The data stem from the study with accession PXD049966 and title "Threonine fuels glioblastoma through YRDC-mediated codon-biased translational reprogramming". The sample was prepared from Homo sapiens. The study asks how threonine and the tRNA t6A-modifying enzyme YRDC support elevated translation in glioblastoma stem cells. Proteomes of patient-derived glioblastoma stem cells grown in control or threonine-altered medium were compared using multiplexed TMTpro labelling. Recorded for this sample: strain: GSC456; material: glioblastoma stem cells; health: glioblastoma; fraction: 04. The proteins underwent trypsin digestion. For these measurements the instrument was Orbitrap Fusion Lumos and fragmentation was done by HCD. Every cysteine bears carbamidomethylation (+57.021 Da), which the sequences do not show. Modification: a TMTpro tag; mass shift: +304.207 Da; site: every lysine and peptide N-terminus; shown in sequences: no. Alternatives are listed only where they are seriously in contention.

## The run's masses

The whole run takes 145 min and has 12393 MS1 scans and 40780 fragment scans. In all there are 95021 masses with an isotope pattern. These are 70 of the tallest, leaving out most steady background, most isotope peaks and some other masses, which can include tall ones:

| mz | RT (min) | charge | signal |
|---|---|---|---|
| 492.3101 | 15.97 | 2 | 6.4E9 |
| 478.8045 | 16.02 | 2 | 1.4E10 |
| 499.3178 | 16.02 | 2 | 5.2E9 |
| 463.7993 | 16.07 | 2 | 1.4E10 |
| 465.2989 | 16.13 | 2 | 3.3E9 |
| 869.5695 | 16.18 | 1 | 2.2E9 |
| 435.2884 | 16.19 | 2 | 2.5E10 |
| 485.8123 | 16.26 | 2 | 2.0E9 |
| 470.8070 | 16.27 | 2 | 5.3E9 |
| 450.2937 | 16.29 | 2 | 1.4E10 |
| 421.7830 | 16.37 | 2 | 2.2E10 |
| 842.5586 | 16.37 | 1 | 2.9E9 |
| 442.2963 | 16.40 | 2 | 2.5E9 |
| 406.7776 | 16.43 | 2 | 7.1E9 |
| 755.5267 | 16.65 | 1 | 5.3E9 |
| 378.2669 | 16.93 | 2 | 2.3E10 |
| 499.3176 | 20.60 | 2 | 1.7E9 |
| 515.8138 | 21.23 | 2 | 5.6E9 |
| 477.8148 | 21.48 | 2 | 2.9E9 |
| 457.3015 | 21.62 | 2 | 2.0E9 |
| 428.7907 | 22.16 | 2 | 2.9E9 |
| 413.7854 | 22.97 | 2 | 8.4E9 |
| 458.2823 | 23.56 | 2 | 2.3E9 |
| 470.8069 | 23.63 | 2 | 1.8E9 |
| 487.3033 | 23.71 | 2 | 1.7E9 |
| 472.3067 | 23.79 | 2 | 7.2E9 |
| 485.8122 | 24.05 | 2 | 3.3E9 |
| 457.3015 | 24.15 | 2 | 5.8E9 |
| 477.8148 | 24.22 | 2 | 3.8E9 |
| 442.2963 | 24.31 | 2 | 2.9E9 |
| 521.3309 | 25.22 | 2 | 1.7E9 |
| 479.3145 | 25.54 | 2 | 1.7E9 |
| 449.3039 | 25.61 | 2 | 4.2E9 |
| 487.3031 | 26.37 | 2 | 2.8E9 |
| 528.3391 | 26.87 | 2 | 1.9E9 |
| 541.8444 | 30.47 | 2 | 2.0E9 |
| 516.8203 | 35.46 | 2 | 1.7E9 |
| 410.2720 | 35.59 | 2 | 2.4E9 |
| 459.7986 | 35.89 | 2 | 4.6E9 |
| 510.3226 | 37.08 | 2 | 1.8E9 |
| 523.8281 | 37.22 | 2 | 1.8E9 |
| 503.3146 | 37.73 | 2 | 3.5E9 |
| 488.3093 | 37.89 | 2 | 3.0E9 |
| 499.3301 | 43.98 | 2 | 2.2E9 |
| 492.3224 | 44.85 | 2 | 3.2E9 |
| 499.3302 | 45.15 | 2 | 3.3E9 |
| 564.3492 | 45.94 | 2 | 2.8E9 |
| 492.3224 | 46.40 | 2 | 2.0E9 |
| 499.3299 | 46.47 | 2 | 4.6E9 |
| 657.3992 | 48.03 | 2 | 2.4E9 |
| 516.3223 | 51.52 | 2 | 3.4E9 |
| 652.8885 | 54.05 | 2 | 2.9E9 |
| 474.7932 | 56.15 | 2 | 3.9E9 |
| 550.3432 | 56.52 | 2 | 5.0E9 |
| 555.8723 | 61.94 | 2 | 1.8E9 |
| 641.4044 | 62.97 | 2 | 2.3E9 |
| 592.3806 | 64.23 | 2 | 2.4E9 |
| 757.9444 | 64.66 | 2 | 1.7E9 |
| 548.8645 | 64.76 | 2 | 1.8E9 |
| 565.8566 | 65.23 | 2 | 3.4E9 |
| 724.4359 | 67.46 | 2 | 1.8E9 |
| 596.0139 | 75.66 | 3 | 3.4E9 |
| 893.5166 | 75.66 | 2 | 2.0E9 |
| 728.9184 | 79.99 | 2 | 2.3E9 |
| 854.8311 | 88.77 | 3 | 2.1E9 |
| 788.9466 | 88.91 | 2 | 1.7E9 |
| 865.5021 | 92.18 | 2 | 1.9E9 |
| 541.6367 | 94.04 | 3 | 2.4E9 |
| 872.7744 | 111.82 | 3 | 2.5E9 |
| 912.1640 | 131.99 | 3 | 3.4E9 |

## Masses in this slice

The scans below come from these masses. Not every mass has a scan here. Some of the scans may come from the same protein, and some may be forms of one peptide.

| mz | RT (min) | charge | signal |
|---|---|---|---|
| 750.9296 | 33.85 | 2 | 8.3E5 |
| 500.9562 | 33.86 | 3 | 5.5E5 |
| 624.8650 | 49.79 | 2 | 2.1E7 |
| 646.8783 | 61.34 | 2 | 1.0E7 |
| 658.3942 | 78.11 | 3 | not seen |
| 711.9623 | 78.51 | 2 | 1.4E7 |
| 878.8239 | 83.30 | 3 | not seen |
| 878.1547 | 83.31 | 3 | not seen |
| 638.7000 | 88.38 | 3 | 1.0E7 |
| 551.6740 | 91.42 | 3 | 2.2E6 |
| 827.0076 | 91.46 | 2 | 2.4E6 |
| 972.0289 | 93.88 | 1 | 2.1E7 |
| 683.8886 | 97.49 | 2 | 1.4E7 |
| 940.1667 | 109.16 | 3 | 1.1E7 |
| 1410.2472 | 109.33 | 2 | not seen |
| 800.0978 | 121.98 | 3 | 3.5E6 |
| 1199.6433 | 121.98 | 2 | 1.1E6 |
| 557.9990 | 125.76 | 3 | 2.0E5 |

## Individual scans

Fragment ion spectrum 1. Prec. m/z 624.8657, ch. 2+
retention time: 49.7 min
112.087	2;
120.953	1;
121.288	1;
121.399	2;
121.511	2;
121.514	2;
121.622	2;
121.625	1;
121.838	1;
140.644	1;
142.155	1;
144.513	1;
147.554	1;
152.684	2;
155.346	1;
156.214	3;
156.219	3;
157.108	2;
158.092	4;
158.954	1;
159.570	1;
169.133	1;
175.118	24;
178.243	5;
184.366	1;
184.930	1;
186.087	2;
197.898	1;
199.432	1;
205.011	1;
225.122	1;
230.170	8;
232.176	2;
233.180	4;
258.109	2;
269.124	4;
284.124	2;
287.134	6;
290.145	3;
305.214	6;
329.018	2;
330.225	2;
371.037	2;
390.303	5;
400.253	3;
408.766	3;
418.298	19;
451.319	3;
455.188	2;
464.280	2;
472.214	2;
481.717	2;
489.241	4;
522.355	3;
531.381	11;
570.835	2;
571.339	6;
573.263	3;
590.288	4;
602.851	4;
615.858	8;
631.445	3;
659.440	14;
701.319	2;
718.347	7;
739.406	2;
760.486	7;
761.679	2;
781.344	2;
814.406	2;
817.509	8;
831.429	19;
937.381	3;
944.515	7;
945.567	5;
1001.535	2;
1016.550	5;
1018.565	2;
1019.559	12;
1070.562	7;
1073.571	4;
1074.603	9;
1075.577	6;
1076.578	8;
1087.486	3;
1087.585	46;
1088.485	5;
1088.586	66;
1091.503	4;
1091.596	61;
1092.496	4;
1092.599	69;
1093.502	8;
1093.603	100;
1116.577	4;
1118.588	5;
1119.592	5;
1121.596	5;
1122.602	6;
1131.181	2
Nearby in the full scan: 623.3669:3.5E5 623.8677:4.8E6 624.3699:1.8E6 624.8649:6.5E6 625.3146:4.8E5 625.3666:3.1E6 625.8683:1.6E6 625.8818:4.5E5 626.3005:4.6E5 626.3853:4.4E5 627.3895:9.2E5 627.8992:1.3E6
Candidate: LLQTGQER - near certain
From: Large ribosomal subunit protein uL29m (MRPL47, Q9HD33)
Assigned peaks: {"immonium R-NH3": 112.087, "y1-H2O": 157.108, "y1-NH3": 158.092, "y1": 175.118, "y2-NH3": 287.134, "cleaved tag": 305.214, "a1": 390.303, "b1": 418.298, "y4-NH3": 472.214, "y4": 489.241, "b2": 531.381, "y5-NH3": 573.263, "y5": 590.288, "prec-H2O 2+": 615.858, "a3": 631.445, "b3": 659.440, "y6-NH3": 701.319, "y6": 718.347, "b4": 760.486, "y7-NH3": 814.406, "b5": 817.509, "y7": 831.429, "b6": 945.567, "b7": 1074.603}

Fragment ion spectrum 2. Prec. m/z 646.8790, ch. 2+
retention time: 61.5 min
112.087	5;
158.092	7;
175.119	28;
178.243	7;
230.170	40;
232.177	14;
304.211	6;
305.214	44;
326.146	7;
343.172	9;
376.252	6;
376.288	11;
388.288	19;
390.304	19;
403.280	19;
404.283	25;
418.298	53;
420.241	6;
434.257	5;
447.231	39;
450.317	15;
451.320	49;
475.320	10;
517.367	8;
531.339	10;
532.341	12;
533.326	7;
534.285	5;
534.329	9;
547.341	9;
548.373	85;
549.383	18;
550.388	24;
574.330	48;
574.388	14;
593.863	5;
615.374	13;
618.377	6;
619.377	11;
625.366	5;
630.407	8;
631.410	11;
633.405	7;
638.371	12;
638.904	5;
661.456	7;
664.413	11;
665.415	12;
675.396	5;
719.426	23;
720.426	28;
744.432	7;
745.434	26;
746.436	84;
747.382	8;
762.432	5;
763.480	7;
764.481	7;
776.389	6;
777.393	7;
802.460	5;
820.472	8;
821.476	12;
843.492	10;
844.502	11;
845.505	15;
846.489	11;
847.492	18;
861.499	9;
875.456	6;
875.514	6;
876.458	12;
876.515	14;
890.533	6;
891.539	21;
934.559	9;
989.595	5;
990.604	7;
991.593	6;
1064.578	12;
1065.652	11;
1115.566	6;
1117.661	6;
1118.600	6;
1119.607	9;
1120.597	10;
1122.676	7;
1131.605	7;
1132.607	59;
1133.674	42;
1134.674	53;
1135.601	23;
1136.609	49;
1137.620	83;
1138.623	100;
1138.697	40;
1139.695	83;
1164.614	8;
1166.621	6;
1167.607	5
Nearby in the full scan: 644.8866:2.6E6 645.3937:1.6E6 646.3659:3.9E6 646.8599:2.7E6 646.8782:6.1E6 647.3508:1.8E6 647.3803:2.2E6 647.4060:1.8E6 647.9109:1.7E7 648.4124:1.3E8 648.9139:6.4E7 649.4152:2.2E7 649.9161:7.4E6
Candidate: LVSDTIGQR - very likely
From: Microtubule-actin cross-linking factor 1, isoforms 1/2/3/4/5 (MACF1, Q9UPN3)
Assigned peaks: {"immonium R-NH3": 112.087, "y1-NH3": 158.092, "y1": 175.119, "cleaved tag": 305.214, "y3-NH3": 343.172, "a1": 390.304, "b1": 418.298, "b2": 517.367, "y5": 574.330, "prec-NH3 2+": 638.371, "b4": 719.426, "y7": 776.389, "b5-H2O": 802.460, "b5": 820.472, "y8": 875.456}

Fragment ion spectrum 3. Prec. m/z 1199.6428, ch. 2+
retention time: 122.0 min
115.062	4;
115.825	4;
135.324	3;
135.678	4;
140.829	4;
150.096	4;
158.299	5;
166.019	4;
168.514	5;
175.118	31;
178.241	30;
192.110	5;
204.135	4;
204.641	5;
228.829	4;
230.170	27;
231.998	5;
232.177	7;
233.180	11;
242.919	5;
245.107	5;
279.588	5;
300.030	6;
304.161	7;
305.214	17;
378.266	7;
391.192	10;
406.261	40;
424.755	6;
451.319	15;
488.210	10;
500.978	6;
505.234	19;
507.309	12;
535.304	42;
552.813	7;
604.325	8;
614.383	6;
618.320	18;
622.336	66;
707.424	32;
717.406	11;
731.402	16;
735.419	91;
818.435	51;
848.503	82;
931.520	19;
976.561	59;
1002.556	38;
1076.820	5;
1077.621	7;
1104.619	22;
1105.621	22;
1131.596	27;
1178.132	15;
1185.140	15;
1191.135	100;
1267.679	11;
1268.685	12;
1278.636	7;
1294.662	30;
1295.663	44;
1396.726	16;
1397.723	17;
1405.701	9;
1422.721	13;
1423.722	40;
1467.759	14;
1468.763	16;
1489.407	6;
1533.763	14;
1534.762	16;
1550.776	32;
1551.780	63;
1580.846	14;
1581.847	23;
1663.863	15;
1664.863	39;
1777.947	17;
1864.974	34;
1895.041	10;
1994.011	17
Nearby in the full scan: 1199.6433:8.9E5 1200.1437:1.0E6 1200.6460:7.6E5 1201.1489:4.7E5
Candidate: TESLIQQYEAISLLNSER - near certain
From: Microtubule-actin cross-linking factor 1, isoforms 1/2/3/4/5 (MACF1, Q9UPN3)
Assigned peaks: {"y1": 175.118, "y2": 304.161, "cleaved tag": 305.214, "a1": 378.266, "y3": 391.192, "b1": 406.261, "y4-NH3": 488.210, "y4": 505.234, "a2": 507.309, "b2": 535.304, "b3-H2O": 604.325, "y5": 618.320, "b3": 622.336, "a4": 707.424, "b4-H2O": 717.406, "y6": 731.402, "b4": 735.419, "y7": 818.435, "b5": 848.503, "y8": 931.520, "b6": 976.561, "y9": 1002.556, "b7": 1104.619, "b7 iso1": 1105.621, "y10": 1131.596, "prec-NH3 2+": 1191.135, "b8": 1267.679, "b8 iso1": 1268.685, "y11": 1294.662, "y11 iso1": 1295.663, "b9": 1396.726, "b9 iso1": 1397.723, "y12-NH3": 1405.701, "y12": 1422.721, "b10": 1467.759, "b10 iso1": 1468.763, "y13-NH3": 1533.763, "y13-NH3 iso1": 1534.762, "y13": 1550.776, "b11": 1580.846, "b11 iso1": 1581.847, "y14": 1663.863}

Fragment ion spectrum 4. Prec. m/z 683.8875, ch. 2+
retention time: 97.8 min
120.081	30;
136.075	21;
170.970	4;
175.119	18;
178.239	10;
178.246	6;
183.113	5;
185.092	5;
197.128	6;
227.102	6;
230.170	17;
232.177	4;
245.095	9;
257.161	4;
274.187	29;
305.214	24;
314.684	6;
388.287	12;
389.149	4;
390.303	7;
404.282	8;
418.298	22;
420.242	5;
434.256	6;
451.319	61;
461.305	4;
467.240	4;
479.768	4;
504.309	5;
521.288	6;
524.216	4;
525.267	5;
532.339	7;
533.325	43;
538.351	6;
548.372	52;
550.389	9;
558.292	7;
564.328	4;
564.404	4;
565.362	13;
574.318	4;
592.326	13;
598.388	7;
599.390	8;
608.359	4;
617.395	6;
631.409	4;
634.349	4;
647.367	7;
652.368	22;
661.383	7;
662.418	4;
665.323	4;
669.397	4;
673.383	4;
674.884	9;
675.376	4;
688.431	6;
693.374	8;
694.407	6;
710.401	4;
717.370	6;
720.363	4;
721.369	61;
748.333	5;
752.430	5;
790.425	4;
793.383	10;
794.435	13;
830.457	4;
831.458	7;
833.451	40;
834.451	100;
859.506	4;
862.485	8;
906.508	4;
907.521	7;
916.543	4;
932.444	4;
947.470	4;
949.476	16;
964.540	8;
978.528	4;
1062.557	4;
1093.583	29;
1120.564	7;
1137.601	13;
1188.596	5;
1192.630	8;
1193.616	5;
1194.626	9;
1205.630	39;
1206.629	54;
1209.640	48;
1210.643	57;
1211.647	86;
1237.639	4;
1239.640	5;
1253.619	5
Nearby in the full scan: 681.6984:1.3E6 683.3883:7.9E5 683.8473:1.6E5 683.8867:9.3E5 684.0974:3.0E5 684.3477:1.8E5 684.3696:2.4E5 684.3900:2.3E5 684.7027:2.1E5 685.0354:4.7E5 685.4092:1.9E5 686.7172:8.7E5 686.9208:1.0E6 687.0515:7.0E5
Candidate: LDNFLGEVR - near certain
From: Microtubule-actin cross-linking factor 1, isoforms 1/2/3/4/5 (MACF1, Q9UPN3)
Assigned peaks: {"immonium F": 120.081, "y1": 175.119, "y2-NH3": 257.161, "y2": 274.187, "cleaved tag": 305.214, "a1": 390.303, "b1": 418.298, "b2": 533.325, "b3": 647.367, "prec-H2O 2+": 674.884, "prec-NH3 2+": 675.376, "b4": 794.435, "y7": 834.451, "b5": 907.521, "y8-NH3": 932.444, "y8": 949.476, "b6": 964.540, "b7": 1093.583}

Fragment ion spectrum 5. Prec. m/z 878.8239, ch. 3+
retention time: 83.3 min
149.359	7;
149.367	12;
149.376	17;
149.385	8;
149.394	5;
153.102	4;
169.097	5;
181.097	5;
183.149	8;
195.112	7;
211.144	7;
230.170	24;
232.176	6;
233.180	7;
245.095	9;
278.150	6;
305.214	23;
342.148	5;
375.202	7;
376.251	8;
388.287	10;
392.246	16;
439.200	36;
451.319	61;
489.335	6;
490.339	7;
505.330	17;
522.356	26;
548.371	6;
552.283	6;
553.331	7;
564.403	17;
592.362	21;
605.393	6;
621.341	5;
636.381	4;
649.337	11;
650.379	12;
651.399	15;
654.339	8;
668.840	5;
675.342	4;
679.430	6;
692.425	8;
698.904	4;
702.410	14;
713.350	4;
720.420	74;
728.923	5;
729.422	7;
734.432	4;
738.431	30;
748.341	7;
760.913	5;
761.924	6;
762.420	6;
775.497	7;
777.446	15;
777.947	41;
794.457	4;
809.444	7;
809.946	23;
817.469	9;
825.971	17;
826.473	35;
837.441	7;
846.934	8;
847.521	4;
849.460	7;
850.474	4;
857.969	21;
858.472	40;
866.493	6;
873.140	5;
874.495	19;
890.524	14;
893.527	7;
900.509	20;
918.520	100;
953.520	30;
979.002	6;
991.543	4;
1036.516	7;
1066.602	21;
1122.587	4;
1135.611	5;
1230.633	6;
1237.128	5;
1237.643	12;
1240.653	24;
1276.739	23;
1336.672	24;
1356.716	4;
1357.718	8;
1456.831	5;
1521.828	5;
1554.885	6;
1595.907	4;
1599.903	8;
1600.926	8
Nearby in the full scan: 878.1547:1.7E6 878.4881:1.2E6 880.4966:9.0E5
Candidate: SLSQPTPPPM(ox)PILSQSEAK with an M+2 precursor - very likely
From: Microtubule-actin cross-linking factor 1, isoforms 1/2/3/4/5 (MACF1, Q9UPN3)
Assigned peaks: {"internal PI-CO": 183.149, "internal PP": 195.112, "internal PI": 211.144, "internal PM(ox)": 245.095, "cleaved tag": 305.214, "internal PPM(ox)": 342.148, "b1": 392.246, "internal PPPM(ox)": 439.200, "y1": 451.319, "b2": 505.330, "y2": 522.356, "internal PPM(ox)PI": 552.283, "b3": 592.362, "internal PPPM(ox)PI": 649.337, "y3": 651.399, "a4": 692.425, "b4-H2O": 702.410, "b4": 720.420, "y11-CH4SO 2+": 728.923, "y11-CH4SO 2+ iso1": 729.422, "y4": 738.431, "y11 2+": 760.913, "y12-CH4SO 2+": 777.446, "y12-CH4SO 2+ iso1": 777.947, "y12 2+": 809.444, "y12 2+ iso1": 809.946, "b5": 817.469, "y13-CH4SO 2+": 825.971, "y13-CH4SO 2+ iso1": 826.473, "y5-NH3": 849.460, "y13 2+": 857.969, "y13 2+ iso1": 858.472, "y5": 866.493, "a6": 890.524, "b6-H2O": 900.509, "b6": 918.520, "y6": 953.520, "y7": 1066.602, "y9": 1276.739, "b10": 1356.716, "b10 iso1": 1357.718, "y11-CH4SO": 1456.831}

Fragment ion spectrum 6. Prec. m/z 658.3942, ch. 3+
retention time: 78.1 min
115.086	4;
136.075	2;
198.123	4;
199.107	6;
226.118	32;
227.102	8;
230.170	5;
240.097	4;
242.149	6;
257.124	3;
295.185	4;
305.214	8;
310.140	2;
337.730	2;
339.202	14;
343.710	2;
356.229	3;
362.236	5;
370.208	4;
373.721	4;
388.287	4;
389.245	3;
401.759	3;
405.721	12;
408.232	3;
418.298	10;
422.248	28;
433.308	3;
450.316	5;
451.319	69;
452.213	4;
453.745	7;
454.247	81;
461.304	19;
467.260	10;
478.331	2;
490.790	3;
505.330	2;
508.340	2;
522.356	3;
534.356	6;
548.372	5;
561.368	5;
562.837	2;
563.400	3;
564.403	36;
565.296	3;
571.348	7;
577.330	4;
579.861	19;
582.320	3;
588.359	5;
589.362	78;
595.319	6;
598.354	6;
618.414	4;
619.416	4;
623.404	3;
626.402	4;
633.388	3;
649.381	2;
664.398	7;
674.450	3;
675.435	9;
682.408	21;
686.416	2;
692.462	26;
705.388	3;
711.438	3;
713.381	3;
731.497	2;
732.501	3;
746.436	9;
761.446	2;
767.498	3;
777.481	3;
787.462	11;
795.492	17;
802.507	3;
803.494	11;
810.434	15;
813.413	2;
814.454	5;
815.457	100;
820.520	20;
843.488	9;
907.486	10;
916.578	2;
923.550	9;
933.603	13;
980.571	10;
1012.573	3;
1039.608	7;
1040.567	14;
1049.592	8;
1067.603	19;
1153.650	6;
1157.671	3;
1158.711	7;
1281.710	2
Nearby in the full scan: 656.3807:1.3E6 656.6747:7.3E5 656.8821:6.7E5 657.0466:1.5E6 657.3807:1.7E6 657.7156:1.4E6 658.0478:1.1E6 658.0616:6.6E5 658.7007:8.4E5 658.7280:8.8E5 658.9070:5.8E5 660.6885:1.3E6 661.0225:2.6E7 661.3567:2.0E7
Candidate: GVQPEPQLQQLK - near certain
From: VPS9 domain-containing protein 1 (VPS9D1, Q9Y2B5)
Assigned peaks: {"internal QP-CO": 198.123, "internal PE-CO": 199.107, "internal QP": 226.118, "internal PE": 227.102, "internal QL": 242.149, "internal QQ": 257.124, "cleaved tag": 305.214, "internal PQL": 339.202, "b1": 362.236, "internal QLQ": 370.208, "a2": 433.308, "y1": 451.319, "internal QPEP": 452.213, "b2": 461.304, "internal PQLQ": 467.260, "a3": 561.368, "y2": 564.403, "internal PEPQL": 565.296, "b3-H2O": 571.348, "y7 2+": 579.861, "b3": 589.362, "internal PQLQQ": 595.319, "y3-H2O": 674.450, "y3-NH3": 675.435, "b4": 686.416, "y3": 692.462, "a5": 787.462, "y4-H2O": 802.507, "y4-NH3": 803.494, "b5": 815.457, "y4": 820.520, "y5-NH3": 916.578, "y5": 933.603, "a7": 1012.573, "b7": 1040.567, "b8": 1153.650, "y7": 1158.711, "b9": 1281.710}

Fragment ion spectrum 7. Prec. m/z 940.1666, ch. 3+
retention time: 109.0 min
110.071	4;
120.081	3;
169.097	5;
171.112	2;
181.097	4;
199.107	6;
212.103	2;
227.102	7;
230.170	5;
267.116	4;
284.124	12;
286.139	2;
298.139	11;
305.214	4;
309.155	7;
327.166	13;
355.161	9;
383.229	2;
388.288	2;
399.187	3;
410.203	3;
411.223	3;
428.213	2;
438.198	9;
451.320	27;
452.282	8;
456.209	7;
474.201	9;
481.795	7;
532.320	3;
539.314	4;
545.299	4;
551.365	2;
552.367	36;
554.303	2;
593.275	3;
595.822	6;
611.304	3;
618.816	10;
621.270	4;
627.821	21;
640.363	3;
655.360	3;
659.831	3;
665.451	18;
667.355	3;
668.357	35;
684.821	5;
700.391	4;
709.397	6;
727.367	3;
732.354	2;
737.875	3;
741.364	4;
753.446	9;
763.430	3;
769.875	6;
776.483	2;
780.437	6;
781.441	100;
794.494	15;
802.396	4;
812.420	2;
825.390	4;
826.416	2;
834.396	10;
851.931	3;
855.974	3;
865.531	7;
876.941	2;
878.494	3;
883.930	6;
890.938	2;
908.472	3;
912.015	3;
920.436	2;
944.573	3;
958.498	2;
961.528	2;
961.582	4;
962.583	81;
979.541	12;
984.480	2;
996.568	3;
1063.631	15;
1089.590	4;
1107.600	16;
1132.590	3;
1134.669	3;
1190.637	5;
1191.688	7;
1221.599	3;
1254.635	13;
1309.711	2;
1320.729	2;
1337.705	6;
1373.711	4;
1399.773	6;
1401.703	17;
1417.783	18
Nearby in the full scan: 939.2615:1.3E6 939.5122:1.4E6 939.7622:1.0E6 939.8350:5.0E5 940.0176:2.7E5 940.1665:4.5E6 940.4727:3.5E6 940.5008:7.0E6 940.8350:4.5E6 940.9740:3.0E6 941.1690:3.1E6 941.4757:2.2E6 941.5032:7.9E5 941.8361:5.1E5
Candidate: FSELPTQM(ox)FPEGATPAEITK - near certain
From: Protein AAR2 homolog (AAR2, Q9Y312)
Assigned peaks: {"immonium F": 120.081, "internal PA": 169.097, "internal PT-CO": 171.112, "internal PT-H2O": 181.097, "internal PT": 199.107, "internal PE": 227.102, "internal PEG": 284.124, "internal PAE": 298.139, "cleaved tag": 305.214, "internal PTQ-H2O": 309.155, "internal PTQ": 327.166, "internal PEGA": 355.161, "internal TPAE": 399.187, "internal PAEI": 411.223, "y1": 451.320, "b1": 452.282, "internal PEGAT": 456.209, "internal PTQM(ox)": 474.201, "y6 2+": 481.795, "y7 2+": 532.320, "b2": 539.314, "y2": 552.367, "internal PTQM(ox)F": 621.270, "a3": 640.363, "y3": 665.451, "b3": 668.357, "y11-H2O 2+": 700.391, "y11 2+": 709.397, "a4": 753.446, "b4-H2O": 763.430, "y4-H2O": 776.483, "b4": 781.441, "y4": 794.494, "y5": 865.531, "b5": 878.494, "y6-H2O": 944.573, "b6-H2O": 961.528, "y6": 962.583, "b6": 979.541, "y7": 1063.631, "b7-H2O": 1089.590, "b7": 1107.600, "y8": 1134.669, "b8-CH4SO": 1190.637, "y9": 1191.688, "b8": 1254.635, "y10": 1320.729, "b9-CH4SO": 1337.705, "a9": 1373.711, "y11-H2O": 1399.773, "b9": 1401.703, "y11": 1417.783}

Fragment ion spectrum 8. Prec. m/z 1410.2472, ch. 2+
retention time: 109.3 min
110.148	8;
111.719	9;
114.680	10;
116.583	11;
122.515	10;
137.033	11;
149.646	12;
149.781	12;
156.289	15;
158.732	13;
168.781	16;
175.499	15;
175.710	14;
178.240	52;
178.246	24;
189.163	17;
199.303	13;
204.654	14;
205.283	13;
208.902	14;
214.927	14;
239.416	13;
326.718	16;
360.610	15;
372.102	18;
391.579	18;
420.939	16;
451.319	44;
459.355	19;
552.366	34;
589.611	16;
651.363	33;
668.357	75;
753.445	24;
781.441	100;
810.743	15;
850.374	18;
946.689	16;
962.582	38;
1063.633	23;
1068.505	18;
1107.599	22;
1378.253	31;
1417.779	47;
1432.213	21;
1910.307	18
Candidate: FSELPTQM(ox)FPEGATPAEITK with an M+1 precursor - very likely
From: Protein AAR2 homolog (AAR2, Q9Y312)
Assigned peaks: {"y1": 451.319, "y2": 552.366, "b3": 668.357, "a4": 753.445, "b4": 781.441, "y6": 962.582, "y7": 1063.633, "b7": 1107.599, "y11": 1417.779}

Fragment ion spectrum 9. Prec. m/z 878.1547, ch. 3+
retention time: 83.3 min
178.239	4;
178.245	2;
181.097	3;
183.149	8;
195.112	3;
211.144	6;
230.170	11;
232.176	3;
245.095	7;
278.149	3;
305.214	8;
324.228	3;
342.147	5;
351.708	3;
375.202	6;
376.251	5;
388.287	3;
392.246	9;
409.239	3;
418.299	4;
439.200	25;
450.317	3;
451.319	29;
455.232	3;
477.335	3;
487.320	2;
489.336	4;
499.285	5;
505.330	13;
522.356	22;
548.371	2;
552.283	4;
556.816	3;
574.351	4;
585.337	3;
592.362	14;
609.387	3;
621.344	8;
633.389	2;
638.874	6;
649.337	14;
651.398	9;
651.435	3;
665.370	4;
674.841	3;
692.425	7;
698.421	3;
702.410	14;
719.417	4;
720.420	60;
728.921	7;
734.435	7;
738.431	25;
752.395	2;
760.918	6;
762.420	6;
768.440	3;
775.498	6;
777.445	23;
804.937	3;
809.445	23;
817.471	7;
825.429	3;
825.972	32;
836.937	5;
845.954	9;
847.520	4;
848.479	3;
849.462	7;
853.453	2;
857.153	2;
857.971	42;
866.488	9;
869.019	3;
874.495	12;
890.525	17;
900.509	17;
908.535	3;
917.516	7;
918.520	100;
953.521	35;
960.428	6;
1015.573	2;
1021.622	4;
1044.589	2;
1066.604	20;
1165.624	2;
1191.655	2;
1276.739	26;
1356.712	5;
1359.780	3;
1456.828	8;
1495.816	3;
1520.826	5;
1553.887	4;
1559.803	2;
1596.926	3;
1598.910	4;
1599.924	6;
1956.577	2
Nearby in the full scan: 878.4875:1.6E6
Candidate: SLSQPTPPPM(ox)PILSQSEAK - near certain
From: Microtubule-actin cross-linking factor 1, isoforms 1/2/3/4/5 (MACF1, Q9UPN3)
Assigned peaks: {"internal PI-CO": 183.149, "internal PP": 195.112, "internal PI": 211.144, "internal PM(ox)": 245.095, "cleaved tag": 305.214, "internal PIL": 324.228, "internal PPM(ox)": 342.147, "b1": 392.246, "internal PPPM(ox)": 439.200, "y1": 451.319, "internal PM(ox)PI": 455.232, "a2": 477.335, "b2-H2O": 487.320, "b2": 505.330, "y2": 522.356, "internal PPM(ox)PI": 552.283, "b3-H2O": 574.351, "b3": 592.362, "y3-H2O": 633.389, "y9 2+": 638.874, "internal PPPM(ox)PI": 649.337, "y3": 651.398, "internal PPM(ox)PIL": 665.370, "a4": 692.425, "b4-H2O": 702.410, "b4": 720.420, "y11-CH4SO 2+": 728.921, "y4": 738.431, "y11 2+": 760.918, "y12-CH4SO 2+": 777.445, "y12 2+": 809.445, "b5": 817.471, "y13-CH4SO 2+": 825.972, "y5-H2O": 848.479, "y5-NH3": 849.462, "y13 2+": 857.971, "y5": 866.488, "a6": 890.525, "b6-H2O": 900.509, "b6": 918.520, "y6": 953.521, "b7": 1015.573, "y7": 1066.604, "y9": 1276.739, "b10": 1356.712, "y10-CH4SO": 1359.780, "y11-CH4SO": 1456.828, "y11": 1520.826, "y12-CH4SO": 1553.887}

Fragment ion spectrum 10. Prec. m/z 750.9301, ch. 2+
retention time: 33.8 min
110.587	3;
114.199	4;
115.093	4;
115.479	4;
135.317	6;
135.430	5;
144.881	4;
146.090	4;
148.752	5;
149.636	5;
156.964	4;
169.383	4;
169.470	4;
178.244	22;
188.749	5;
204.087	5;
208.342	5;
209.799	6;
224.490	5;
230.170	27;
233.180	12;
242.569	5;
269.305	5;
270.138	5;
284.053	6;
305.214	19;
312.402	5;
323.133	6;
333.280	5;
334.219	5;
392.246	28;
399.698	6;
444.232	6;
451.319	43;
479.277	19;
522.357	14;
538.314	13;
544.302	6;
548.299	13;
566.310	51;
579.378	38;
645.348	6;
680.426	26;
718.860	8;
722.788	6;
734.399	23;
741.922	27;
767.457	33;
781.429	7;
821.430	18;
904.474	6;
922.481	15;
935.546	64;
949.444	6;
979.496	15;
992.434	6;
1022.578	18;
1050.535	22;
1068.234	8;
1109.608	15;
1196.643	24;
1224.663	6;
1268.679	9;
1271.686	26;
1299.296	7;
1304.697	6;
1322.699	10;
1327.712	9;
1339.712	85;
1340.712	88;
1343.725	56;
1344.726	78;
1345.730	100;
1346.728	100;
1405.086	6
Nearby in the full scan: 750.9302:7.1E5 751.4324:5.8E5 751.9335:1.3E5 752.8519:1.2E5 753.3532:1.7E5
Candidate: SSSPASTGAK - near certain
From: Microtubule-actin cross-linking factor 1, isoforms 1/2/3/4/5 (MACF1, Q9UPN3)
Assigned peaks: {"cleaved tag": 305.214, "b1": 392.246, "y1": 451.319, "b2": 479.277, "y2": 522.357, "a3": 538.314, "b3-H2O": 548.299, "b3": 566.310, "y3": 579.378, "b4-H2O": 645.348, "y4": 680.426, "b5": 734.399, "prec-H2O 2+": 741.922, "y5": 767.457, "b6": 821.430, "b7-H2O": 904.474, "b7": 922.481, "y7": 935.546, "b8": 979.496, "y8": 1022.578, "b9": 1050.535, "y9": 1109.608}

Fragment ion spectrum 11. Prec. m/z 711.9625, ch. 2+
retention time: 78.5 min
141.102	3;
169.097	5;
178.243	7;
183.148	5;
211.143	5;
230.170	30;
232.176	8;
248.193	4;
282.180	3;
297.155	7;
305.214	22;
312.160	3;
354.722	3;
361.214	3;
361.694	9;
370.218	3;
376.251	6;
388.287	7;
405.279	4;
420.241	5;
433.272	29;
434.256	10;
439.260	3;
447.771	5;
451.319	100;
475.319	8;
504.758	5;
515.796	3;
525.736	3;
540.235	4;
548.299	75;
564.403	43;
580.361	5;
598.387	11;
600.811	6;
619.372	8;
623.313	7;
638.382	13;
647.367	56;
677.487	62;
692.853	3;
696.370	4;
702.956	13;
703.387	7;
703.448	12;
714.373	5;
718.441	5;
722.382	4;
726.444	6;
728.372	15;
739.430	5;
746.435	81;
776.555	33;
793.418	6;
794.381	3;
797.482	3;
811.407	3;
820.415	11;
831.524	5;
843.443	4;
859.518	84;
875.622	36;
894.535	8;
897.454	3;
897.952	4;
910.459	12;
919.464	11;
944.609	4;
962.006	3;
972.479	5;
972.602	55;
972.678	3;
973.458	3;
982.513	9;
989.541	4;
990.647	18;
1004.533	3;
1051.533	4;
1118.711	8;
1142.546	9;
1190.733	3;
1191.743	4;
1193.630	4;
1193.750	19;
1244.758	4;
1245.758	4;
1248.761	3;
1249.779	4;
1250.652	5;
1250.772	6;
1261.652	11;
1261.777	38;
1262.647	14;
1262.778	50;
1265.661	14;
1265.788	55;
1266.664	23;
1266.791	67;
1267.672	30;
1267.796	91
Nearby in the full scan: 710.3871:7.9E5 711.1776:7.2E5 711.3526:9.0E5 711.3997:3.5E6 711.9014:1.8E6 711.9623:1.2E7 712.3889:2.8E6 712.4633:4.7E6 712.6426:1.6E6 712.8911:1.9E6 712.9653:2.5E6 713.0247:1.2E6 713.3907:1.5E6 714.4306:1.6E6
Candidate: QDVVLIK - near certain
From: Microtubule-actin cross-linking factor 1, isoforms 1/2/3/4/5 (MACF1, Q9UPN3) (or a close relative)
Assigned peaks: {"cleaved tag": 305.214, "a1": 405.279, "b1": 433.272, "y1": 451.319, "b2": 548.299, "y2": 564.403, "a3": 619.372, "b3": 647.367, "y3": 677.487, "prec-H2O 2+": 702.956, "prec-NH3 2+": 703.448, "a4": 718.441, "b4": 746.435, "y4": 776.555, "a5": 831.524, "b5": 859.518, "y5": 875.622, "a6": 944.609, "b6": 972.602, "y6": 990.647}

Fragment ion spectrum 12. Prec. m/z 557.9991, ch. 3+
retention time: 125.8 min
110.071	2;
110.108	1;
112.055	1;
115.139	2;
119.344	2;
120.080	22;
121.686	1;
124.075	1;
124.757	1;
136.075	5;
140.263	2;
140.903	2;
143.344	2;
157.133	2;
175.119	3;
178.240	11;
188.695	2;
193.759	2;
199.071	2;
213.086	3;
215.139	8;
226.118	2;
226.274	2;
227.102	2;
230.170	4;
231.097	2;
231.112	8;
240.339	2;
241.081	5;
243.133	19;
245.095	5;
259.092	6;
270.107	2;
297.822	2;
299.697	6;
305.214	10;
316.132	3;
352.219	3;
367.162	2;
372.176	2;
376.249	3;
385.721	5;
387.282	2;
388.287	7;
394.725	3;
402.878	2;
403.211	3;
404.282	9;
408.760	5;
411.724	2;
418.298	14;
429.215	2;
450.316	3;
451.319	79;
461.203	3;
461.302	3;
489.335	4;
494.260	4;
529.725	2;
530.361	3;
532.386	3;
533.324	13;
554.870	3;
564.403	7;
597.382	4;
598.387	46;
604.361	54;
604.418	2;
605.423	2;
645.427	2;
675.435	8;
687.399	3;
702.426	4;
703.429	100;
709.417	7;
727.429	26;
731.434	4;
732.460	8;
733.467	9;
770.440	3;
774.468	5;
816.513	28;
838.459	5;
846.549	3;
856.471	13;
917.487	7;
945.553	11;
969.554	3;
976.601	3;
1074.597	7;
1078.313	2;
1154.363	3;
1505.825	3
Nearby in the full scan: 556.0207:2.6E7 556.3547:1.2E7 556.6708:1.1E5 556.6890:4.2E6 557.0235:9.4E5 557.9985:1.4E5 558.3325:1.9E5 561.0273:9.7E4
Candidate: LDAVLEEFK - near certain
From: Metal transporter CNNM3 (CNNM3, Q8NE01)
Assigned peaks: {"immonium F": 120.080, "internal LE-CO": 215.139, "internal EE-CO": 231.097, "internal EE-H2O": 241.081, "internal LE": 243.133, "internal EE": 259.092, "y2 2+": 299.697, "cleaved tag": 305.214, "internal LEE": 372.176, "b1": 418.298, "y1": 451.319, "b2": 533.324, "y2": 598.387, "b3": 604.361, "a4": 675.435, "b4": 703.429, "y3-H2O": 709.417, "y3": 727.429, "b5": 816.513, "y4-H2O": 838.459, "y4": 856.471, "b6": 945.553, "y5": 969.554, "b7": 1074.597}

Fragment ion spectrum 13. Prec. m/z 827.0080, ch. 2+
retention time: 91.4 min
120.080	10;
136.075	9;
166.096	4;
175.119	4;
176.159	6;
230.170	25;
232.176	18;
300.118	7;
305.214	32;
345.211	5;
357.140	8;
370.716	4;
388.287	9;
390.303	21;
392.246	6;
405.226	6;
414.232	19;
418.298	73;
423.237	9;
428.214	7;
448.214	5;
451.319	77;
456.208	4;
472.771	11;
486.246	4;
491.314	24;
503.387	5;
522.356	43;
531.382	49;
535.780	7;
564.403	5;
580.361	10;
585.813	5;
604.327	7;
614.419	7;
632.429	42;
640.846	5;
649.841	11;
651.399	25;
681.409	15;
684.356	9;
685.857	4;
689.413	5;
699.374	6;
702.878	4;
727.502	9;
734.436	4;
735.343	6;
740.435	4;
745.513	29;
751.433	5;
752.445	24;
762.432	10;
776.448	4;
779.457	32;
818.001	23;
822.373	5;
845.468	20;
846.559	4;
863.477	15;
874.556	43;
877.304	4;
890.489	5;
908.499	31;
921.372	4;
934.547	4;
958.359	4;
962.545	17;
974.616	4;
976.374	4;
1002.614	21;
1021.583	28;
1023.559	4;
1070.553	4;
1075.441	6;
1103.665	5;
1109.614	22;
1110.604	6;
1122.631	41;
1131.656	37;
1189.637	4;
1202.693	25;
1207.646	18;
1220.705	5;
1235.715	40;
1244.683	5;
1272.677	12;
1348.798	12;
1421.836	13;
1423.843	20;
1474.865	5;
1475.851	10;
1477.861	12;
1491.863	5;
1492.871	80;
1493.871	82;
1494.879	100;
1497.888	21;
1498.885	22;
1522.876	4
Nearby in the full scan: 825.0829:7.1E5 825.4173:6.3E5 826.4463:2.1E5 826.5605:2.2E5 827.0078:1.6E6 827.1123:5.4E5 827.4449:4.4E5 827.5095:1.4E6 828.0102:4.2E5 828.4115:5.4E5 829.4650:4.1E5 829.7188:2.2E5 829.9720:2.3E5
Candidate: LLTLEQEAK - near certain
From: Large ribosomal subunit protein uL29m (MRPL47, Q9HD33)
Assigned peaks: {"cleaved tag": 305.214, "a1": 390.303, "b1": 418.298, "y1": 451.319, "a2": 503.387, "y2": 522.356, "b2": 531.382, "b3-H2O": 614.419, "b3": 632.429, "y3": 651.399, "b4-H2O": 727.502, "b4": 745.513, "y4-NH3": 762.432, "y4": 779.457, "prec-H2O 2+": 818.001, "a5": 846.559, "b5": 874.556, "y5-H2O": 890.489, "y5": 908.499, "a6": 974.616, "b6": 1002.614, "y6": 1021.583, "a7": 1103.665, "y7": 1122.631, "b7": 1131.656, "b8": 1202.693, "y8": 1235.715}

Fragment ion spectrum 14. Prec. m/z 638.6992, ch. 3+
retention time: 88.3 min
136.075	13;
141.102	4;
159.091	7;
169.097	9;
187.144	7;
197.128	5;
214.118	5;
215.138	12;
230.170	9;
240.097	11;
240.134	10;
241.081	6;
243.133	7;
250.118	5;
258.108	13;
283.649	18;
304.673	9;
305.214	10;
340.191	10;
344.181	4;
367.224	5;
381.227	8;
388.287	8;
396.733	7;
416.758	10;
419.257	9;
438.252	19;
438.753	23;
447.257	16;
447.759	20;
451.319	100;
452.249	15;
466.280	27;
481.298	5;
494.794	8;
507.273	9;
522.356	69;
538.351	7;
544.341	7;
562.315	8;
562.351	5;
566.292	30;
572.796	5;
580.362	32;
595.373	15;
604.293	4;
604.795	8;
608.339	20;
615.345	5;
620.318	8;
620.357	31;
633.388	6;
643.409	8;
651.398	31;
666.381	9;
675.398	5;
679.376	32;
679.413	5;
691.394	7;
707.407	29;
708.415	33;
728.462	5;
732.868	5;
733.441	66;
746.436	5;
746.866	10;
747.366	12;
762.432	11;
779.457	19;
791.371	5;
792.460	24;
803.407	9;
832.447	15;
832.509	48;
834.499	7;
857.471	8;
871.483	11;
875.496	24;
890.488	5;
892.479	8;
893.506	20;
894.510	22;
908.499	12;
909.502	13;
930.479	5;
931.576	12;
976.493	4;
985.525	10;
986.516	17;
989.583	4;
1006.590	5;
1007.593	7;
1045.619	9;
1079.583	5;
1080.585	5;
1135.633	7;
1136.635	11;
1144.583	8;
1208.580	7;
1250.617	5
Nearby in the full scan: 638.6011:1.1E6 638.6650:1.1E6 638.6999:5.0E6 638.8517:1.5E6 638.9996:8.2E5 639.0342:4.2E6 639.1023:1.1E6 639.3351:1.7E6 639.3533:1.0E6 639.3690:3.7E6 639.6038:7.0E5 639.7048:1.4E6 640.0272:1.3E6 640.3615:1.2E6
Relative to scan 13, this peptide measures about 261.07 Da heavier. Shared peaks include that scan's y1, y2, y3, y4 and y5. Moved by the same mass: scan 13's b1 to 679.376 (b3 here), b2 to 792.460 (b4 here), b3 to 893.506 (b5 here), b4 to 1006.590 (b6 here), b5 to 1135.633 (b7 here).
Candidate: NM(ox)LLTLEQEAK - near certain
From: Large ribosomal subunit protein uL29m (MRPL47, Q9HD33)
Assigned peaks: {"cleaved tag": 305.214, "internal TLE": 344.181, "y4-H2O 2+": 381.227, "b1": 419.257, "y1": 451.319, "y2": 522.356, "b2": 566.292, "y3-H2O": 633.388, "y3": 651.398, "b3": 679.376, "b4-CH4SO": 728.462, "y4-NH3": 762.432, "y4": 779.457, "b4": 792.460, "b5-H2O": 875.496, "y5-H2O": 890.488, "b5": 893.506, "b5 iso1": 894.510, "y5": 908.499, "y5 iso1": 909.502, "b6": 1006.590, "b7": 1135.633}

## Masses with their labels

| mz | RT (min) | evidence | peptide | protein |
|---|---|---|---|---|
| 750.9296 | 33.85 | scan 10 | SSSPASTGAK | MACF1 |
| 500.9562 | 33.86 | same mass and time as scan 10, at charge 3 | SSSPASTGAK | MACF1 |
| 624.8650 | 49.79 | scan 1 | LLQTGQER | MRPL47 |
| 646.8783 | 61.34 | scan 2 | LVSDTIGQR | MACF1 |
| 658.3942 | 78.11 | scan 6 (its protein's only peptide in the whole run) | GVQPEPQLQQLK | VPS9D1 (rests on one peptide) |
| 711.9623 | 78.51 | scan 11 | QDVVLIK | MACF1 (or a close relative) |
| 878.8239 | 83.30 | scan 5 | SLSQPTPPPM(ox)PILSQSEAK with an M+2 precursor | MACF1 |
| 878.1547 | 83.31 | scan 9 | SLSQPTPPPM(ox)PILSQSEAK | MACF1 |
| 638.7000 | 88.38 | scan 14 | NM(ox)LLTLEQEAK | MRPL47 |
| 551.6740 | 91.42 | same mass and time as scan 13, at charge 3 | LLTLEQEAK | MRPL47 |
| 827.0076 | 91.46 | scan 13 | LLTLEQEAK | MRPL47 |
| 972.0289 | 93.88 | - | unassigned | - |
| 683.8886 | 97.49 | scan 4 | LDNFLGEVR | MACF1 |
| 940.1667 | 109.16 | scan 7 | FSELPTQM(ox)FPEGATPAEITK | AAR2 |
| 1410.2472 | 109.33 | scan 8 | FSELPTQM(ox)FPEGATPAEITK with an M+1 precursor | AAR2 |
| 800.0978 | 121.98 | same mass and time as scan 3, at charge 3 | TESLIQQYEAISLLNSER | MACF1 |
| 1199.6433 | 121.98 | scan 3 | TESLIQQYEAISLLNSER | MACF1 |
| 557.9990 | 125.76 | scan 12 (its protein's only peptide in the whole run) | LDAVLEEFK | CNNM3 (rests on one peptide) |

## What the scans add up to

- Scans 1, 13 and 14: 3 peptides of Large ribosomal subunit protein uL29m (MRPL47, Q9HD33). These scans cover residues 110-120 and 155-162 of its 250 residues.
- Scans 2, 3, 4, 5, 9, 10 and 11: 6 peptides of Microtubule-actin cross-linking factor 1, isoforms 1/2/3/4/5 (MACF1, Q9UPN3). These scans cover residues 5654-5662, 5754-5771, 6516-6522, 6631-6639, 6967-6985 and 7290-7299 of its 7388 residues. 1 of the peptides could also come from a close relative.